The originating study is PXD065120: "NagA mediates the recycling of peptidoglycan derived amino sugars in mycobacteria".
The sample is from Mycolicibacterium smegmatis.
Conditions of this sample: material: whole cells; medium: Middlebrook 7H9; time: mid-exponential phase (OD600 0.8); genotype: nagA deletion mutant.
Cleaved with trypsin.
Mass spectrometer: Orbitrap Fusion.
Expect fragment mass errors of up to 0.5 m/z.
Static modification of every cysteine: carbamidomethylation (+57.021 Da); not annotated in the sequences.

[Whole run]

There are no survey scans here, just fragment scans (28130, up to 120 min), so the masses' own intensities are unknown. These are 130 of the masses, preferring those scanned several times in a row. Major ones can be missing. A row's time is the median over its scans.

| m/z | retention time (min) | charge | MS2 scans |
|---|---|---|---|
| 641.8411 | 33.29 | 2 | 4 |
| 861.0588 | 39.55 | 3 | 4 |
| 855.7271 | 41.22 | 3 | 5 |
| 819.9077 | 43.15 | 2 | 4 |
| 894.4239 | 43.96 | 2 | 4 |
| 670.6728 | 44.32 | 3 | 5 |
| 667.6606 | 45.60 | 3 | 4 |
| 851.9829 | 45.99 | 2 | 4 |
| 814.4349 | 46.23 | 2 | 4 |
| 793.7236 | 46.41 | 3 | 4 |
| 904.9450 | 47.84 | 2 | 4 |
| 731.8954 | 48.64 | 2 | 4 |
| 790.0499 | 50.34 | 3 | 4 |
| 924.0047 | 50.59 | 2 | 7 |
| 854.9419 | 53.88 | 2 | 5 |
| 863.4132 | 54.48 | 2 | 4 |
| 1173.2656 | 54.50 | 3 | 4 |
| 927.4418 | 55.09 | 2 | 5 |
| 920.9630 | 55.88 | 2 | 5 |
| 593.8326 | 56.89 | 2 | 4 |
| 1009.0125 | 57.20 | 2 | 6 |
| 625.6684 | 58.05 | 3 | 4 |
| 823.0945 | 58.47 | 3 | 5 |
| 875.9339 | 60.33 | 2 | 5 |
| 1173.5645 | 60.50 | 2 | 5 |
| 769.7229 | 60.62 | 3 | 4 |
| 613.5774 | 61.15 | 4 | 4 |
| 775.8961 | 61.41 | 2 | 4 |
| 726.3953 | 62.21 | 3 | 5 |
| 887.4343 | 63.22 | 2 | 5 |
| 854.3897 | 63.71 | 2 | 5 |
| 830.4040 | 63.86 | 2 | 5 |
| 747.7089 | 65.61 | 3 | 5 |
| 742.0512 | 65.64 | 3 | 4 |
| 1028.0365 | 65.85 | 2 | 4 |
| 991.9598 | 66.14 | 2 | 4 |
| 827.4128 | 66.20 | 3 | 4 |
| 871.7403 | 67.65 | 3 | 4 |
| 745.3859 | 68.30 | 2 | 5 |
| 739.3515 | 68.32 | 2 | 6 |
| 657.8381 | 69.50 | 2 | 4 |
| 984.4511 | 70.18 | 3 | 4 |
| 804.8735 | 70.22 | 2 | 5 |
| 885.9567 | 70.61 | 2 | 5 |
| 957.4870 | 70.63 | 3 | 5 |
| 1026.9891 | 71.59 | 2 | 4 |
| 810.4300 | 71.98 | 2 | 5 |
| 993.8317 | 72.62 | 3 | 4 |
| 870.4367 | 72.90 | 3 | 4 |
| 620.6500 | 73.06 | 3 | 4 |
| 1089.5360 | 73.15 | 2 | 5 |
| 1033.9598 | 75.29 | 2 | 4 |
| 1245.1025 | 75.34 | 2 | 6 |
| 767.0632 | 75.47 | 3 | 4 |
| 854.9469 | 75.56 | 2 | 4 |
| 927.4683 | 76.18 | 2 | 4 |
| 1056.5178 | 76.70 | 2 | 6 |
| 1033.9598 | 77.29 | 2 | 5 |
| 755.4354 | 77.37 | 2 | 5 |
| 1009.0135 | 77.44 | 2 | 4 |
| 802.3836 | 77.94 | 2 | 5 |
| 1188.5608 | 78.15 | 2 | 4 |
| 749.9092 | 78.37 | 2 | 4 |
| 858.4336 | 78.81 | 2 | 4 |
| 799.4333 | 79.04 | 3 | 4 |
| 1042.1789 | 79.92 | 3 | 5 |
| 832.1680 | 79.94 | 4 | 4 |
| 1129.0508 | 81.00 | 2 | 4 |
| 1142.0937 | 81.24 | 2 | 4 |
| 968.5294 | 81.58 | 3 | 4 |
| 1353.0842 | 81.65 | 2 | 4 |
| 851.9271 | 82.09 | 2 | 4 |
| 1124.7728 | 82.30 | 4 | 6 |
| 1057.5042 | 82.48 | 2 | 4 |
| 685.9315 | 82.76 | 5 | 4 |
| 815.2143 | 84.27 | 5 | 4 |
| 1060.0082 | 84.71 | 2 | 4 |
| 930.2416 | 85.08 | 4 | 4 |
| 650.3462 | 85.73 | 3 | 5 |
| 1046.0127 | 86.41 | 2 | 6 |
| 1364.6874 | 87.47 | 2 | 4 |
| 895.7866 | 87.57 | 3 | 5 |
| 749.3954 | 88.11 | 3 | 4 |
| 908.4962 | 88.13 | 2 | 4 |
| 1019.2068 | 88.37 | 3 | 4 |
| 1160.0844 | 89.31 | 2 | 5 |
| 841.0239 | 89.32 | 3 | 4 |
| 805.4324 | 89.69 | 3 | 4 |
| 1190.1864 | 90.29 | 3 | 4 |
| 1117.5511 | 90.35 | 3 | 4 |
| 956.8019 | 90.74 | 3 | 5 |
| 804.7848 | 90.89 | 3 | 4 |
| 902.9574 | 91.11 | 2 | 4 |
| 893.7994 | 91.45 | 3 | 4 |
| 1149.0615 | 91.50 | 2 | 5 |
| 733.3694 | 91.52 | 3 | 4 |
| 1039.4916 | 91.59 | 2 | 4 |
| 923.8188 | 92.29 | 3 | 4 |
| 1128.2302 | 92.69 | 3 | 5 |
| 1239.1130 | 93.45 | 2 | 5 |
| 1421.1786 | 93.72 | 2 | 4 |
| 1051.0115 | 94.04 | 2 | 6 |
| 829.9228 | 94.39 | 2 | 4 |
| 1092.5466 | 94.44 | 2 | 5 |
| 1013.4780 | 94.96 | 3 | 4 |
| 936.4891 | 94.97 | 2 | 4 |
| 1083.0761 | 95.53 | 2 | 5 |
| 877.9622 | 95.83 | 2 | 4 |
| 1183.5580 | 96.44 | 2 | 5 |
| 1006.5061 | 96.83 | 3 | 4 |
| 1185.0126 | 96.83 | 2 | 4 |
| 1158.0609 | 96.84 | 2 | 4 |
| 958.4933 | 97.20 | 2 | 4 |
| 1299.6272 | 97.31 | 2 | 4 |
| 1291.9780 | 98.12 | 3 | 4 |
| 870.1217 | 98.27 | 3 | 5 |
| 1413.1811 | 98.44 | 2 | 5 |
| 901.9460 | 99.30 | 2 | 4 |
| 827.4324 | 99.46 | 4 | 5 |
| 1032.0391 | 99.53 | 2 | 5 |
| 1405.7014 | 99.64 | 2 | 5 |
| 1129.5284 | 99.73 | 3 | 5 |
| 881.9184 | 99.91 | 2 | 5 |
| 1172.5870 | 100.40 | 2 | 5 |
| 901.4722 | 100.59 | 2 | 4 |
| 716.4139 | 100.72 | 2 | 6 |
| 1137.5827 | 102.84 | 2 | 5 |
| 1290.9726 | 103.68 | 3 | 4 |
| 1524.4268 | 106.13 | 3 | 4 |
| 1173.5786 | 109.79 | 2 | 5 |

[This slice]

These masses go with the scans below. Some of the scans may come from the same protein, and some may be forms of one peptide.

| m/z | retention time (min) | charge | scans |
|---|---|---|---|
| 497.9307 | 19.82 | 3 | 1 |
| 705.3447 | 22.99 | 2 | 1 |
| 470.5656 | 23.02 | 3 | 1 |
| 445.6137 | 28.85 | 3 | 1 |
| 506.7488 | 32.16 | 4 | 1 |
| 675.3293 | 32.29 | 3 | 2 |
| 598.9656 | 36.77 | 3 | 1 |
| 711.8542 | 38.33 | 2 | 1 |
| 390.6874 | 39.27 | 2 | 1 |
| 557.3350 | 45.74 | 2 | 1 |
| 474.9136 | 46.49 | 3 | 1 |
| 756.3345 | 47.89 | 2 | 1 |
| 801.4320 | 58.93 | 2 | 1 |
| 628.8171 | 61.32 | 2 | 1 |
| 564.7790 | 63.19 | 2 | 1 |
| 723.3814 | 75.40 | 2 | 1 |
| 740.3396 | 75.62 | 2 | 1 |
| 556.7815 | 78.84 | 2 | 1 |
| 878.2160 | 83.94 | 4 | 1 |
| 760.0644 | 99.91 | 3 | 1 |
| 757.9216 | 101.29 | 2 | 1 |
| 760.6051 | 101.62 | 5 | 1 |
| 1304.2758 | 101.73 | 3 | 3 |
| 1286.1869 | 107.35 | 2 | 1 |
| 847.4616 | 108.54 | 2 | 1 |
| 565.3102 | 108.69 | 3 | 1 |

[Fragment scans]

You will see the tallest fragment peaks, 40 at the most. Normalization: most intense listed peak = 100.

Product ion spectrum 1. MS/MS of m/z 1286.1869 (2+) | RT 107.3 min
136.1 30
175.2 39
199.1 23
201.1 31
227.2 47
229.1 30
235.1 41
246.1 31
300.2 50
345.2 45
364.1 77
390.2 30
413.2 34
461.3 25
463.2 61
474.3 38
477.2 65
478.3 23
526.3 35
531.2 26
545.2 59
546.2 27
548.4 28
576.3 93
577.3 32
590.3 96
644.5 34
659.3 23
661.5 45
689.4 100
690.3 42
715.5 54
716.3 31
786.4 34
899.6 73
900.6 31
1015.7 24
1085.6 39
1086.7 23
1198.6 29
Potential peptides:
1. LIYAEVISNPSGEIADLAGLAEVAR (high)
Peak identities: y_1 = 175.2; y_2 = 246.1; y_3 = 345.2; y_4 = 474.3; y_5 = 545.2; y_7 = 715.5; y_8 = 786.4; y_9 = 899.6; y_11 = 1085.6; y_12 = 1198.6; b_2 = 227.2; b_3 = 390.2; b_4 = 461.3; b_5 = 590.3; b_6 = 689.4; a_2 = 199.1; imm(Y) = 136.1; y_5 13C = 546.2; b_6 13C = 690.3; y_7 13C = 716.3; y_9 13C = 900.6; y_11 13C = 1086.7

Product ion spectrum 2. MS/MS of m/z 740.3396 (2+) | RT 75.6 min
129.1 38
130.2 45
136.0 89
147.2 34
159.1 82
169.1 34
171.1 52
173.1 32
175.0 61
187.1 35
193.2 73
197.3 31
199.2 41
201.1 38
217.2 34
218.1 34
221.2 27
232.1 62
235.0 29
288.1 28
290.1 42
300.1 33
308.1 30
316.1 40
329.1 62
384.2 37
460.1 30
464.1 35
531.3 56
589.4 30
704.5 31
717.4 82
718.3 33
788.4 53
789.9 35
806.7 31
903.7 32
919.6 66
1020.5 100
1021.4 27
Potential peptides:
1. VDNMTMAWGLEGR (high)
Peak identities: y_1 = 175.0; y_2 = 232.1; y_5 = 531.3; y_6 = 717.4; y_7 = 788.4; y_8 = 919.6; y_9 = 1020.5; b_3 = 329.1; a_2 = 187.1; b_4 or y_8(2+) = 460.1; imm(W) = 159.1; y_6 13C = 718.3; y_9 13C = 1021.4

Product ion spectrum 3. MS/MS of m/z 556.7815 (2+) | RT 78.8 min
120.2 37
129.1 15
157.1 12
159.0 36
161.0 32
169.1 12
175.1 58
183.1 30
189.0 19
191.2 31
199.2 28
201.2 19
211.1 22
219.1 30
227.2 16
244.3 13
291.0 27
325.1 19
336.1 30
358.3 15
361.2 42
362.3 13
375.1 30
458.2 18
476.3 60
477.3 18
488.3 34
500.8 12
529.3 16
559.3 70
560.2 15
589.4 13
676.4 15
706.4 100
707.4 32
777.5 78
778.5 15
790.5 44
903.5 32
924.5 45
Potential peptides:
1. GMFAFAIAER (high)
Peak identities: y_1 = 175.1; y_3 = 375.1; y_4 = 488.3; y_5 = 559.3; y_6 = 706.4; y_7 = 777.5; y_8 = 924.5; b_2 = 189.0; b_3 = 336.1; y_1-18 = 157.1; y_3-17 = 358.3; a_2 = 161.0; imm(F) = 120.2; y_5 13C = 560.2; y_6 13C = 707.4; y_7 13C = 778.5

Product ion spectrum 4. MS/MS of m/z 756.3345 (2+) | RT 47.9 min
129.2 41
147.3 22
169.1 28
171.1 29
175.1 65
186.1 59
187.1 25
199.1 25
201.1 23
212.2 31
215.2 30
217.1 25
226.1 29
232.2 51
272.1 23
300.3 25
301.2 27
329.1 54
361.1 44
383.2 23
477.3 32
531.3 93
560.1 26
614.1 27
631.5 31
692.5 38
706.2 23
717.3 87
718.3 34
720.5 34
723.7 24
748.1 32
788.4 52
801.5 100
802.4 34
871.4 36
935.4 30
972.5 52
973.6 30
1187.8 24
Against scan 2, the neutral mass is about 31.99 Da heavier. The peaks in common include scan 2's b_3, y_1, y_2, y_5, y_6 and y_7.
Potential peptides:
1. VDNM(ox)TM(ox)AWGLEGR (high)
Peak identities: y_1 = 175.1; y_2 = 232.2; y_3 = 361.1; y_5 = 531.3; y_6 = 717.3; y_7 = 788.4; y_8 = 935.4; b_3 = 329.1; b_5-17 = 560.1; b_6-18 = 706.2; a_3 = 301.2; b_2 or y_2-17 = 215.2; precursor-17(2+) = 748.1; y_6 13C = 718.3

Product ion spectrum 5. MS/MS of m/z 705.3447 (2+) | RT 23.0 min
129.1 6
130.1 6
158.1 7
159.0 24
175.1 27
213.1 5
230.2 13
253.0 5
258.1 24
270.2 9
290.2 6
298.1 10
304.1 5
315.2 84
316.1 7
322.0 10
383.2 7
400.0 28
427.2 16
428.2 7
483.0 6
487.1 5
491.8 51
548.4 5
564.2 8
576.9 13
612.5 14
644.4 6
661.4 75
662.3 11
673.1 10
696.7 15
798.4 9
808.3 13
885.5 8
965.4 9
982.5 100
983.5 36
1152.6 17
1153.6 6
Potential peptides:
1. WAGLPSHPHHDR (high)
Peak identities: y_1 = 175.1; y_2 = 290.2; y_3 = 427.2; y_4 = 564.2; y_5 = 661.4; y_6 = 798.4; y_6(2+) = 400.0; y_7 = 885.5; y_8 = 982.5; y_8(2+) = 491.8; y_9(2+) = 548.4; y_10 = 1152.6; y_10(2+) = 576.9; b_2 = 258.1; b_3 = 315.2; y_1-17 = 158.1; y_5-17 = 644.4; y_8-18(2+) = 483.0; b_3-17 = 298.1; a_2 = 230.2; y_11(2+) or b_6 = 612.5; y_8-17 or b_9-18 = 965.4; precursor-18(2+) = 696.7; y_5 13C = 662.3; y_10 13C = 1153.6

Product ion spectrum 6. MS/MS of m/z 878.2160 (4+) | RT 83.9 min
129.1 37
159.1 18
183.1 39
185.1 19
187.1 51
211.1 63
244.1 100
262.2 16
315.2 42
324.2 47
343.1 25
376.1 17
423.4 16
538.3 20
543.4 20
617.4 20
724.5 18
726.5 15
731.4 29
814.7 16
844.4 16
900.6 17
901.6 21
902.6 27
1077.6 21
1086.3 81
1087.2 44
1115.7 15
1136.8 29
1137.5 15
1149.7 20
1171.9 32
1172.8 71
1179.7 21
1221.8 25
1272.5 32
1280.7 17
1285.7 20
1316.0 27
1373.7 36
Potential peptides:
1. DAGVPLIVDSTVATPALCRPIEHGADIVVHSATK (fairly high)
Peak identities: y_5 = 543.4; y_20(2+) = 1086.3; y_21(2+) = 1136.8; y_22(2+) = 1171.9; y_23(2+) = 1221.8; y_24(2+) = 1272.5; y_25(2+) = 1316.0; b_2 = 187.1; b_3 = 244.1; b_4 = 343.1; y_1-18 = 129.1; b_12-18 = 1149.7; a_2 = 159.1; a_4 = 315.2; y_7-17 or y_20(3+) = 724.5; y_20-17(2+) or y_20-18(2+) = 1077.6

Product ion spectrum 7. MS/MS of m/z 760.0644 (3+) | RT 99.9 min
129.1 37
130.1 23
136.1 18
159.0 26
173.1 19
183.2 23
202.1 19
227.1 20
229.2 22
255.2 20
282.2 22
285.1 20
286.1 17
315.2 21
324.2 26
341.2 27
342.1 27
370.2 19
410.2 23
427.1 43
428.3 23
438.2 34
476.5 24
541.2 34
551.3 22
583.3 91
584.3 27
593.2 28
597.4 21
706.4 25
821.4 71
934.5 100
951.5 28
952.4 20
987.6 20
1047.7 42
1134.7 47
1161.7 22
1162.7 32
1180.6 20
Potential peptides:
1. VPFLDHELVELAATCPPELK (low)
Peak identities: y_5 = 583.3; b_4(2+) = 229.2; b_8 = 951.5; b_8(2+) = 476.5; y_1-18 = 129.1; b_10-18 = 1161.7; y_5 13C = 584.3; b_8 13C = 952.4

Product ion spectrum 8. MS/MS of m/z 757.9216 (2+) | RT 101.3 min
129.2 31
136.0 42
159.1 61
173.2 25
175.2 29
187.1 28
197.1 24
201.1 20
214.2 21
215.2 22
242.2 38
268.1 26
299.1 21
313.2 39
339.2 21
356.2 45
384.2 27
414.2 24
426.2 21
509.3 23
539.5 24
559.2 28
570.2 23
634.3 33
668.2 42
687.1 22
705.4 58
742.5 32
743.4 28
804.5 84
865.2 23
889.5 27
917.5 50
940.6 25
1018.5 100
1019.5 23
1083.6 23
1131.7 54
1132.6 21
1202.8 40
Potential peptides:
1. AGIAALTLVAAAEMGR (high)
Peak identities: y_1 = 175.2; y_6 = 634.3; y_7 = 705.4; y_8 = 804.5; y_9 = 917.5; y_10 = 1018.5; y_11 = 1131.7; y_12 = 1202.8; b_2 = 129.2; b_3 = 242.2; b_4 = 313.2; b_5 = 384.2; y_2-17 = 215.2; a_3 or y_2-18 = 214.2; y_10 13C = 1019.5; y_11 13C = 1132.6

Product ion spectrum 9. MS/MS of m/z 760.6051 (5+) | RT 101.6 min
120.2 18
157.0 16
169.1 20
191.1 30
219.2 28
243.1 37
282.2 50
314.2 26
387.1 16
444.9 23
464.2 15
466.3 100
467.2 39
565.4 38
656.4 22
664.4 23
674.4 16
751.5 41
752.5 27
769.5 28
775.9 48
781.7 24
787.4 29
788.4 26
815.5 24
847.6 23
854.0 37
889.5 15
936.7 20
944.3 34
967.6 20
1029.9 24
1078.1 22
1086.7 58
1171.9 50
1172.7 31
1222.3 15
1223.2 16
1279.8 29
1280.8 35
Potential peptides:
1. FASSLPALLAGGGVDTGIDSVALHHYLTFHSVVPPPR (fairly high)
Peak identities: y_4 = 466.3; y_5 = 565.4; y_6 = 664.4; y_7 = 751.5; y_8(2+) = 444.9; y_19(2+) = 1086.7; y_21(2+) = 1171.9; y_21(3+) = 781.7; y_22(2+) = 1222.3; y_22(3+) = 815.5; y_23(2+) = 1279.8; b_2 = 219.2; b_7 = 674.4; b_8 = 787.4; b_7-18 = 656.4; b_8-18 = 769.5; a_2 = 191.1; y_19-17(2+) or y_19-18(2+) = 1078.1; y_4 13C = 467.2

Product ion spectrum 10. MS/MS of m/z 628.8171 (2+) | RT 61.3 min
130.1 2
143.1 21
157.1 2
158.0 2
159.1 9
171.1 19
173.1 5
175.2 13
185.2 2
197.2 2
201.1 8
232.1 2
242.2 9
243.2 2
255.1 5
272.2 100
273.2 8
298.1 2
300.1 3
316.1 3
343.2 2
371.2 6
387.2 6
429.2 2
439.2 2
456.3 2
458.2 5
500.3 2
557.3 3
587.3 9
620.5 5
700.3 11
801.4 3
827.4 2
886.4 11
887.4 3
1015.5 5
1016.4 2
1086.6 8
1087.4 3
Potential peptides:
1. AVAEWLEADPR (high)
Peak identities: y_1 = 175.2; y_2 = 272.2; y_3 = 387.2; y_4 = 458.2; y_5 = 587.3; y_6 = 700.3; y_7 = 886.4; y_8 = 1015.5; y_9 = 1086.6; b_2 = 171.1; b_3 = 242.2; b_4 = 371.2; b_5 = 557.3; y_1-18 = 157.1; y_2-17 = 255.1; a_2 = 143.1; a_4 = 343.2; imm(W) = 159.1; y_7 13C = 887.4; y_8 13C = 1016.4; y_9 13C = 1087.4

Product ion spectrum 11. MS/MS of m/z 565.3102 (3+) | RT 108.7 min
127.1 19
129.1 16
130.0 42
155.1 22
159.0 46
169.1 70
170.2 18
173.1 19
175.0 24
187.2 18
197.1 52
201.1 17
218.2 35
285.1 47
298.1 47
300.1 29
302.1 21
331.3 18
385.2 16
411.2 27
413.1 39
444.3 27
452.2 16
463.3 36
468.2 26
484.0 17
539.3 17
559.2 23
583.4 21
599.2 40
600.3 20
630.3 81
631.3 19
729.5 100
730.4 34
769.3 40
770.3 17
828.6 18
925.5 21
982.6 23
Potential peptides:
1. WDPAELGPVVADLLAK (high)
Peak identities: y_2 = 218.2; y_3 = 331.3; y_4 = 444.3; y_6 = 630.3; y_7 = 729.5; y_9 = 925.5; y_9(2+) = 463.3; y_10 = 982.6; b_2 = 302.1; b_5 = 599.2; b_5(2+) = 300.1; b_7 = 769.3; b_7(2+) = 385.2; y_1-18 = 129.1; y_1-17 = 130.0; y_2-17 = 201.1; y_11-18(2+) = 539.3; b_4-18 = 452.2; imm(W) = 159.0; b_5 13C = 600.3; y_6 13C = 631.3; y_7 13C = 730.4; b_7 13C = 770.3

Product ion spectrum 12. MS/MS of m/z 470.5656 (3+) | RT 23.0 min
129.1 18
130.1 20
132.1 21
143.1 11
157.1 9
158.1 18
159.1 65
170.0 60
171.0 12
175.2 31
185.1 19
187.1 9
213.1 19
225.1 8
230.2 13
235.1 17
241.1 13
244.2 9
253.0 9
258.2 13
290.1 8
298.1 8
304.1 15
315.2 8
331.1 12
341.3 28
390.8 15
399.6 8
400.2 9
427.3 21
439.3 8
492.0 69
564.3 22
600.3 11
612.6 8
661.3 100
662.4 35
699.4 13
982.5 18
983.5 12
The same neutral mass as scan 5, at another charge and at about the same time. Shared peaks include that scan's y_1, y_2, y_3, y_4, y_5, y_6(2+), y_8 and y_8(2+).
Potential peptides:
1. WAGLPSHPHHDR (high)
Peak identities: y_1 = 175.2; y_2 = 290.1; y_3 = 427.3; y_4 = 564.3; y_5 = 661.3; y_5(2+) = 331.1; y_6(2+) = 399.6; y_8 = 982.5; y_8(2+) = 492.0; y_11(2+) = 612.6; b_2 = 258.2; b_3 = 315.2; y_1-18 = 157.1; y_6-18(2+) = 390.8; a_2 = 230.2; y_1-17 or b_3(2+) = 158.1; imm(W) = 159.1; y_5 13C = 662.4

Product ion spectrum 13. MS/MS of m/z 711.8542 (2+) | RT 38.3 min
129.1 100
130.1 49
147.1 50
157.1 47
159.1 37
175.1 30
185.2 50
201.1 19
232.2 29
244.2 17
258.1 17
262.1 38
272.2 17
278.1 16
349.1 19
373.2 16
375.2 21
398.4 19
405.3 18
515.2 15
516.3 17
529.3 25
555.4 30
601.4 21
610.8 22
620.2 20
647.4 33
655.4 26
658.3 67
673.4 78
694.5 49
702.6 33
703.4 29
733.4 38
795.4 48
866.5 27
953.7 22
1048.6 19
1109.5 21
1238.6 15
Potential peptides:
1. IAEGWAHGPEIDK (high)
Peak identities: y_1 = 147.1; y_2 = 262.1; y_3 = 375.2; y_5 = 601.4; y_6 = 658.3; y_7 = 795.4; y_7(2+) = 398.4; y_8 = 866.5; y_10 = 1109.5; y_10(2+) = 555.4; y_11 = 1238.6; y_12(2+) = 655.4; b_2 = 185.2; b_10 = 1048.6; y_1-18 = 129.1; y_2-18 = 244.2; y_11-18(2+) = 610.8; a_2 = 157.1; a_5 = 529.3; precursor-18(2+) = 702.6; imm(W) = 159.1

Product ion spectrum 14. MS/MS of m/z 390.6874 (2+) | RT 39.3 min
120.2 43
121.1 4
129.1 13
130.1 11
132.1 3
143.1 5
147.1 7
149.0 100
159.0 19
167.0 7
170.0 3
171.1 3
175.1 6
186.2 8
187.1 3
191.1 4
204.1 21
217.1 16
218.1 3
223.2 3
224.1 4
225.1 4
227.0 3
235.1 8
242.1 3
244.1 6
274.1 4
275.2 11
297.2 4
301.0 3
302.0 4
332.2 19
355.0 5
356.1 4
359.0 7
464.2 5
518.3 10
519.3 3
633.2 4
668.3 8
Potential peptides:
1. FDWGAGK (high)
Peak identities: y_1 = 147.1; y_2 = 204.1; y_3 = 275.2; y_4 = 332.2; y_5 = 518.3; y_6 = 633.2; y_1-18 = 129.1; y_2-18 = 186.2; a_2 = 235.1; imm(W) = 159.0; y_5 13C = 519.3

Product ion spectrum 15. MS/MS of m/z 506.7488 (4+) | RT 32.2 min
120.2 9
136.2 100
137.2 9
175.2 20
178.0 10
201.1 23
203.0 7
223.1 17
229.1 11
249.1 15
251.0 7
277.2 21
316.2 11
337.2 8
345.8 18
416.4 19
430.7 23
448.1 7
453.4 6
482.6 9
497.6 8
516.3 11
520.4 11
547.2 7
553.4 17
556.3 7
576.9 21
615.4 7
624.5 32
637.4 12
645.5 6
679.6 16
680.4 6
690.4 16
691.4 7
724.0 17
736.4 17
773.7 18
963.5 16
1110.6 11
Potential peptides:
1. YSDIVAQHFGTDHHQIR (high)
Peak identities: y_1 = 175.2; y_3 = 416.4; y_4 = 553.4; y_4(2+) = 277.2; y_5 = 690.4; y_5(2+) = 345.8; y_8 = 963.5; y_9 = 1110.6; y_10(2+) = 624.5; y_12(2+) = 724.0; y_13(2+) = 773.7; y_13(3+) = 516.3; b_2 = 251.0; b_13(2+) = 736.4; y_11-18(2+) = 679.6; a_2 = 223.1; imm(F) = 120.2; imm(Y) = 136.2; y_5 13C = 691.4

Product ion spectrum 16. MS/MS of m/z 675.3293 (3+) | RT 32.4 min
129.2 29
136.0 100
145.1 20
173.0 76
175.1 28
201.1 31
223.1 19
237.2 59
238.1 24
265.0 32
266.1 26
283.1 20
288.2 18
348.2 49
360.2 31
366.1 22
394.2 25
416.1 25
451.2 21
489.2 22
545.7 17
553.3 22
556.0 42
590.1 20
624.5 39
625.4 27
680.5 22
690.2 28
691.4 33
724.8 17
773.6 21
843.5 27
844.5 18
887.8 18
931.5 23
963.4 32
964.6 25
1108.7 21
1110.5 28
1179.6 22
The same neutral mass as scan 15, in a different charge state and at about the same time. Shared peaks include that scan's y_1, y_3, y_4, y_5, y_8, y_9, y_10(2+) and y_13(2+).
Potential peptides:
1. YSDIVAQHFGTDHHQIR (high)
Peak identities: y_1 = 175.1; y_2 = 288.2; y_2(2+) = 145.1; y_3 = 416.1; y_4 = 553.3; y_5 = 690.2; y_8 = 963.4; y_9 = 1110.5; y_9(2+) = 556.0; y_10(2+) = 624.5; y_13(2+) = 773.6; y_15(2+) = 887.8; b_3 = 366.1; a_2 = 223.1; imm(Y) = 136.0

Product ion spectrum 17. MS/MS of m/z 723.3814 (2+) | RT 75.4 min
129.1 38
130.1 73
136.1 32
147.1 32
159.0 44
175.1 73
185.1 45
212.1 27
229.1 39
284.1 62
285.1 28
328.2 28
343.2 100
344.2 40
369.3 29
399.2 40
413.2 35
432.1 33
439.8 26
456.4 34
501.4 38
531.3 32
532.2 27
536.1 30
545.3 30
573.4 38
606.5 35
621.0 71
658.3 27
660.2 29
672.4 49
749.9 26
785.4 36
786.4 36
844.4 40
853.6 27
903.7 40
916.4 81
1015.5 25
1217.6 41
Potential peptides:
1. LDTTVMLVDDPVK (high)
Peak identities: y_1 = 147.1; y_3 = 343.2; y_5 = 573.4; y_6 = 672.4; y_7 = 785.4; y_8 = 916.4; y_9 = 1015.5; y_11 = 1217.6; b_2 = 229.1; y_1-18 = 129.1; b_2-17 = 212.1; b_4-18 = 413.2; y_12-18(2+) or y_12-17(2+) = 658.3

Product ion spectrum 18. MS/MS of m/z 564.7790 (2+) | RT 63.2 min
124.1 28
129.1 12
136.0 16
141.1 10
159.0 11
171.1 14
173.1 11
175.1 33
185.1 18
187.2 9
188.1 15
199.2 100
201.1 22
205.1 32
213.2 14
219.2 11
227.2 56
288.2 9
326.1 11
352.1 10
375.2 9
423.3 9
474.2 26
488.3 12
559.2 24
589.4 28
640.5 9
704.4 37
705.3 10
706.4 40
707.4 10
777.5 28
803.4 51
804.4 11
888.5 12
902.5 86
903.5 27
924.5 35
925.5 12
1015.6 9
Compared with scan 3, this peptide measures about 15.99 Da heavier. Recurring here: scan 3's y_1, y_3, y_4, y_5, y_6, y_7 and y_8. Shifted by that mass: scan 3's b_2 to 205.1, b_3 to 352.1.
Potential peptides:
1. GM(ox)FAFAIAER (high)
Peak identities: y_1 = 175.1; y_3 = 375.2; y_4 = 488.3; y_5 = 559.2; y_6 = 706.4; y_7 = 777.5; y_8 = 924.5; b_2 = 205.1; b_3 = 352.1; b_4 = 423.3; y_6 13C = 707.4; y_8 13C = 925.5

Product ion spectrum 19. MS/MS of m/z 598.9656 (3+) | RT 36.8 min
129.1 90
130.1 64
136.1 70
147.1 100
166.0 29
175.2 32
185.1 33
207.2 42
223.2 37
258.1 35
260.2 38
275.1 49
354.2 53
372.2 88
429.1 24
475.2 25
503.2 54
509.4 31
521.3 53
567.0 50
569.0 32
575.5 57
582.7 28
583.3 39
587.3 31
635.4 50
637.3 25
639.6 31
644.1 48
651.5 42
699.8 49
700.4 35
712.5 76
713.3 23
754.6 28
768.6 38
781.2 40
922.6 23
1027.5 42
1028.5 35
Potential peptides:
1. AYHHWGDRFVEHLK (high)
Peak identities: y_1 = 147.1; y_2 = 260.2; y_10(2+) = 644.1; y_11(2+) = 712.5; y_11(3+) = 475.2; y_12(2+) = 781.2; y_13(3+) = 575.5; b_3 = 372.2; b_10(2+) = 635.4; b_11(2+) = 699.8; b_12(2+) = 768.6; y_1-18 = 129.1; y_6-18 = 754.6; a_2 = 207.2; imm(Y) = 136.1

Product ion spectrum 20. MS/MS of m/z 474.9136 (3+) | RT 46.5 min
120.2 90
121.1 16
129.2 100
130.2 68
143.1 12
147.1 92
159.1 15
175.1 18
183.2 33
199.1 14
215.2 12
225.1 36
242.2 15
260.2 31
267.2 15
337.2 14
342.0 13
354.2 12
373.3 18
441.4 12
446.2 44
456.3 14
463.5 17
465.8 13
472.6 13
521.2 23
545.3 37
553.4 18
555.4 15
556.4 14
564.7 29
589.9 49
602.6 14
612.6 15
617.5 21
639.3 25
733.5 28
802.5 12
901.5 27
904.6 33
Potential peptides:
1. FFSHSDTEVLIK (high)
Peak identities: y_1 = 147.1; y_2 = 260.2; y_3 = 373.3; y_4 = 472.6; y_8 = 904.6; y_9(2+) = 521.2; y_10(2+) = 564.7; y_1-18 = 129.2; y_2-18 = 242.2; a_2 = 267.2; a_3 = 354.2; imm(F) = 120.2

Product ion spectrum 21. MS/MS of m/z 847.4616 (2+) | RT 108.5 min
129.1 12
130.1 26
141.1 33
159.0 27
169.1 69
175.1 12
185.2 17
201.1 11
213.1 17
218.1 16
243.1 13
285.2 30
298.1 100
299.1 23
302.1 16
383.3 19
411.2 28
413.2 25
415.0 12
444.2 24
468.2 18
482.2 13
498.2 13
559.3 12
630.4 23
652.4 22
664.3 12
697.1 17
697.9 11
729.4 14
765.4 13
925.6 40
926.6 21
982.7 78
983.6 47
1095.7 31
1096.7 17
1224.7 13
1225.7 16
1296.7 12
Same neutral mass as scan 11, at another charge and at about the same time. Shared peaks include that scan's b_2, y_2, y_4, y_6, y_7, y_9 and y_10.
Potential peptides:
1. WDPAELGPVVADLLAK (high)
Peak identities: y_2 = 218.1; y_4 = 444.2; y_5 = 559.3; y_6 = 630.4; y_7 = 729.4; y_8(2+) = 415.0; y_9 = 925.6; y_10 = 982.7; y_11 = 1095.7; y_12 = 1224.7; y_14(2+) = 697.1; b_2 = 302.1; y_1-18 = 129.1; y_1-17 = 130.1; y_2-17 = 201.1; y_9 13C = 926.6; y_10 13C = 983.6; y_11 13C = 1096.7

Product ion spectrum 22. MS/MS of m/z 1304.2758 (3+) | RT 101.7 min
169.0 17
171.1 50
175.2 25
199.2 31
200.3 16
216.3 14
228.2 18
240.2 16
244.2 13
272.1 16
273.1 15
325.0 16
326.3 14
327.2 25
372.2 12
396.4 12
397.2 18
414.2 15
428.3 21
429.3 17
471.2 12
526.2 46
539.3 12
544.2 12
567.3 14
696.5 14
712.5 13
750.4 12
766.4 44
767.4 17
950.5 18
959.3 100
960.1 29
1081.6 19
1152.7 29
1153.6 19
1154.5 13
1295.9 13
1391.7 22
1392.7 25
Potential peptides:
1. VVQSGQGADEVFAGYHWYPPMAEPAAASLDGAVNSYR (fairly high)
Peak identities: y_1 = 175.2; y_4 = 539.3; y_7 = 766.4; y_10 = 1081.6; y_11 = 1152.7; y_14 = 1391.7; y_14(2+) = 696.5; y_19(2+) = 959.3; b_2 = 199.2; b_3 = 327.2; b_4 = 414.2; b_5 = 471.2; b_4-17 = 397.2; a_2 = 171.1; y_7 13C = 767.4; y_11 13C = 1153.6

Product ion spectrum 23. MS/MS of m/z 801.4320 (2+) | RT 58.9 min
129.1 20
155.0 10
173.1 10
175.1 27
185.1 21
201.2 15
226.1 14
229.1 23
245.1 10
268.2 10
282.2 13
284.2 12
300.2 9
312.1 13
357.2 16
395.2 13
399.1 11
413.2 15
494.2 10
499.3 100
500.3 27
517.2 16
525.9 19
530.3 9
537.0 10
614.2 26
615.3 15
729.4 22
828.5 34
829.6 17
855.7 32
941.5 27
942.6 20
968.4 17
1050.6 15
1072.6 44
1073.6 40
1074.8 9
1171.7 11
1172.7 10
Against scan 17, the neutral mass is about 156.10 Da heavier. Shared peaks include that scan's b_2. Shifted by that mass: that scan's y_3 to 499.3 (y_4 here), y_5 to 729.4 (y_6 here), y_6 to 828.5 (y_7 here), y_7 to 941.5 (y_8 here), y_8 to 1072.6 (y_9 here).
Potential peptides:
1. LDTTVMLVDDPVKR (high)
Peak identities: y_1 = 175.1; y_4 = 499.3; y_5 = 614.2; y_6 = 729.4; y_7 = 828.5; y_8 = 941.5; y_9 = 1072.6; y_9(2+) = 537.0; y_10 = 1171.7; b_2 = 229.1; b_5 = 530.3; b_3-18 = 312.1; b_4-18 = 413.2; a_2 = 201.2; y_4 13C = 500.3; y_7 13C = 829.6; y_8 13C = 942.6; y_10 13C = 1172.7

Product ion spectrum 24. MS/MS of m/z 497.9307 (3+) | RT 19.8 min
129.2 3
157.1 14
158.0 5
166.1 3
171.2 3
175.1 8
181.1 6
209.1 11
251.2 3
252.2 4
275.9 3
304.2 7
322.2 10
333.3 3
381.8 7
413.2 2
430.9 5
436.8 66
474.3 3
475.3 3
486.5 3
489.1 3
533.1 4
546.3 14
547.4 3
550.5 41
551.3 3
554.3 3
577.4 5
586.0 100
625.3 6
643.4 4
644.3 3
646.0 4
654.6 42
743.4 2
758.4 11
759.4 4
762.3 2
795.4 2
Potential peptides:
1. AIHAGQRPDAATGAR (high)
Peak identities: y_1 = 175.1; y_5 = 475.3; y_6 = 546.3; y_8 = 758.4; y_11(2+) = 550.5; y_12(2+) = 586.0; y_13(2+) = 654.6; y_13(3+) = 436.8; b_3 = 322.2; b_3-18 = 304.2; a_2 or y_1-18 = 157.1; y_6 13C = 547.4; y_8 13C = 759.4

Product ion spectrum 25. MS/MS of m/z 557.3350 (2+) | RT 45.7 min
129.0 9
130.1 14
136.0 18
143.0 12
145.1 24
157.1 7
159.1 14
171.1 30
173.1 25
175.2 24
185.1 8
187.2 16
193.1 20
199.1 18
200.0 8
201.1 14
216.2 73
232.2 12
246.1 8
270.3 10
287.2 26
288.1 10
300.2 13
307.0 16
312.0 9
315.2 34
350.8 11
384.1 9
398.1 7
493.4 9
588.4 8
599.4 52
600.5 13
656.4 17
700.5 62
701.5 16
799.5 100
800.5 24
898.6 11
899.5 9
Potential peptides:
1. SGAVVTPTIIR (high)
Peak identities: y_1 = 175.2; y_5 = 599.4; y_5(2+) = 300.2; y_6 = 700.5; y_6(2+) = 350.8; y_7 = 799.5; y_8 = 898.6; b_2 = 145.1; b_3 = 216.2; b_4 = 315.2; y_1-18 = 157.1; y_2-18 = 270.3; a_4 = 287.2; y_5 13C = 600.5; y_6 13C = 701.5; y_7 13C = 800.5

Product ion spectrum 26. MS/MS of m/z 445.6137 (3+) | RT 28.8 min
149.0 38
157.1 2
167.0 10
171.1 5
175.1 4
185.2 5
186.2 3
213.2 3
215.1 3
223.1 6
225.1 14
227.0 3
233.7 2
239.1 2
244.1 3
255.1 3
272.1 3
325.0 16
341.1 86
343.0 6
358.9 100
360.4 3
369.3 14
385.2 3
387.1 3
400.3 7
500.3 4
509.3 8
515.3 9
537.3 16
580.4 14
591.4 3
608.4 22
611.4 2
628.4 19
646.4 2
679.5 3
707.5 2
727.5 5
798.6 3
Potential peptides:
1. RVIPAAVIDRPK (high)
Peak identities: y_2 = 244.1; y_3 = 400.3; y_4 = 515.3; y_5 = 628.4; y_6 = 727.5; b_3 = 369.3; b_3(2+) = 185.2; b_4(2+) = 233.7; b_5 = 537.3; b_6 = 608.4; b_7 = 707.5; b_2-17 = 239.1; b_6-17 = 591.4; a_3 = 341.1; a_5 = 509.3; a_6 = 580.4; b_10-18(3+) or b_10-17(3+) = 358.9

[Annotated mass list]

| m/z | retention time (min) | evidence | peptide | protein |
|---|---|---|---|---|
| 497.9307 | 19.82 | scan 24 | AIHAGQRPDAATGAR | O-acetylhomoserine/O-acetylserine sulfhydrylase (I7FCS7) |
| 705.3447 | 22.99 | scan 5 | WAGLPSHPHHDR | O-acetylhomoserine/O-acetylserine sulfhydrylase (I7FCS7) |
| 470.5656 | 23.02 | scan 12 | WAGLPSHPHHDR | O-acetylhomoserine/O-acetylserine sulfhydrylase (I7FCS7) |
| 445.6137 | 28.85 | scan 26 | RVIPAAVIDRPK | asparagine synthase (glutamine-hydrolyzing) (I7FBU9) |
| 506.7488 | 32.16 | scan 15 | YSDIVAQHFGTDHHQIR | asparagine synthase (glutamine-hydrolyzing) (I7FBU9) |
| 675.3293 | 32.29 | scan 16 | YSDIVAQHFGTDHHQIR | asparagine synthase (glutamine-hydrolyzing) (I7FBU9) |
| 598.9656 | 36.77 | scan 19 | AYHHWGDRFVEHLK | asparagine synthase (glutamine-hydrolyzing) (I7FBU9) |
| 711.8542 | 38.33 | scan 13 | IAEGWAHGPEIDK | Short-chain dehydrogenase/reductase SDR (I7GF94) |
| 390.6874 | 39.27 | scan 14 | FDWGAGK | O-acetylhomoserine/O-acetylserine sulfhydrylase (I7FCS7) |
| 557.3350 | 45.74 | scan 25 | SGAVVTPTIIR | Aldehyde Dehydrogenase (I7FAK0) |
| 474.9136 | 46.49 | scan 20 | FFSHSDTEVLIK | asparagine synthase (glutamine-hydrolyzing) (I7FBU9) |
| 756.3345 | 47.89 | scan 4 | VDNM(ox)TM(ox)AWGLEGR | asparagine synthase (glutamine-hydrolyzing) (I7FBU9) |
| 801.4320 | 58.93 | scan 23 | LDTTVMLVDDPVKR | asparagine synthase (glutamine-hydrolyzing) (I7FBU9) |
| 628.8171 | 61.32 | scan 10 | AVAEWLEADPR | O-acetylhomoserine/O-acetylserine sulfhydrylase (I7FCS7) |
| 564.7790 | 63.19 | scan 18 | GM(ox)FAFAIAER | asparagine synthase (glutamine-hydrolyzing) (I7FBU9) |
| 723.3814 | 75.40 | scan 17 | LDTTVMLVDDPVK | asparagine synthase (glutamine-hydrolyzing) (I7FBU9) |
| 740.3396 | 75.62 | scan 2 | VDNMTMAWGLEGR | asparagine synthase (glutamine-hydrolyzing) (I7FBU9) |
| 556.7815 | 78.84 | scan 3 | GMFAFAIAER | asparagine synthase (glutamine-hydrolyzing) (I7FBU9) |
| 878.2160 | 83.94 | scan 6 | DAGVPLIVDSTVATPALCRPIEHGADIVVHSATK | O-acetylhomoserine/O-acetylserine sulfhydrylase (I7FCS7) |
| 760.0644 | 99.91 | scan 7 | VPFLDHELVELAATCPPELK (uncertain) | asparagine synthase (glutamine-hydrolyzing) (I7FBU9), if the peptide is right |
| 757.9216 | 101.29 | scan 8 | AGIAALTLVAAAEMGR | Short-chain dehydrogenase/reductase SDR (I7GF94) |
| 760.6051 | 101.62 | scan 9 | FASSLPALLAGGGVDTGIDSVALHHYLTFHSVVPPPR | asparagine synthase (glutamine-hydrolyzing) (I7FBU9) |
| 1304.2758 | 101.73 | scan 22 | VVQSGQGADEVFAGYHWYPPMAEPAAASLDGAVNSYR | asparagine synthase (glutamine-hydrolyzing) (I7FBU9) |
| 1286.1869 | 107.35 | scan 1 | LIYAEVISNPSGEIADLAGLAEVAR | O-acetylhomoserine/O-acetylserine sulfhydrylase (I7FCS7) |
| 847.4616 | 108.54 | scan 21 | WDPAELGPVVADLLAK | Short-chain dehydrogenase/reductase SDR (I7GF94) |
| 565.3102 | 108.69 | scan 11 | WDPAELGPVVADLLAK | Short-chain dehydrogenase/reductase SDR (I7GF94) |

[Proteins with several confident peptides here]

- Scans 1, 5, 6, 10, 12, 14 and 24: 6 peptides of O-acetylhomoserine/O-acetylserine sulfhydrylase (MSMEI_0232, I7FCS7). These scans cover residues 12-26, 151-209, 228-234, 303-313 and 319-330 of its 431 residues.
- Scans 2, 3, 4, 9, 15, 16, 17, 18, 19, 20, 22, 23 and 26: 10 peptides of asparagine synthase (glutamine-hydrolyzing) (MSMEI_2532, I7FBU9). These scans cover residues 95-130, 158-194, 308-324, 366-402, 451-477 and 512-523 of its 601 residues. Scan 7 may belong here too.
- Scans 8, 11, 13 and 21: 3 peptides of Short-chain dehydrogenase/reductase SDR (MSMEI_5838, I7GF94). These scans cover residues 176-191, 260-272 and 276-291 of its 301 residues.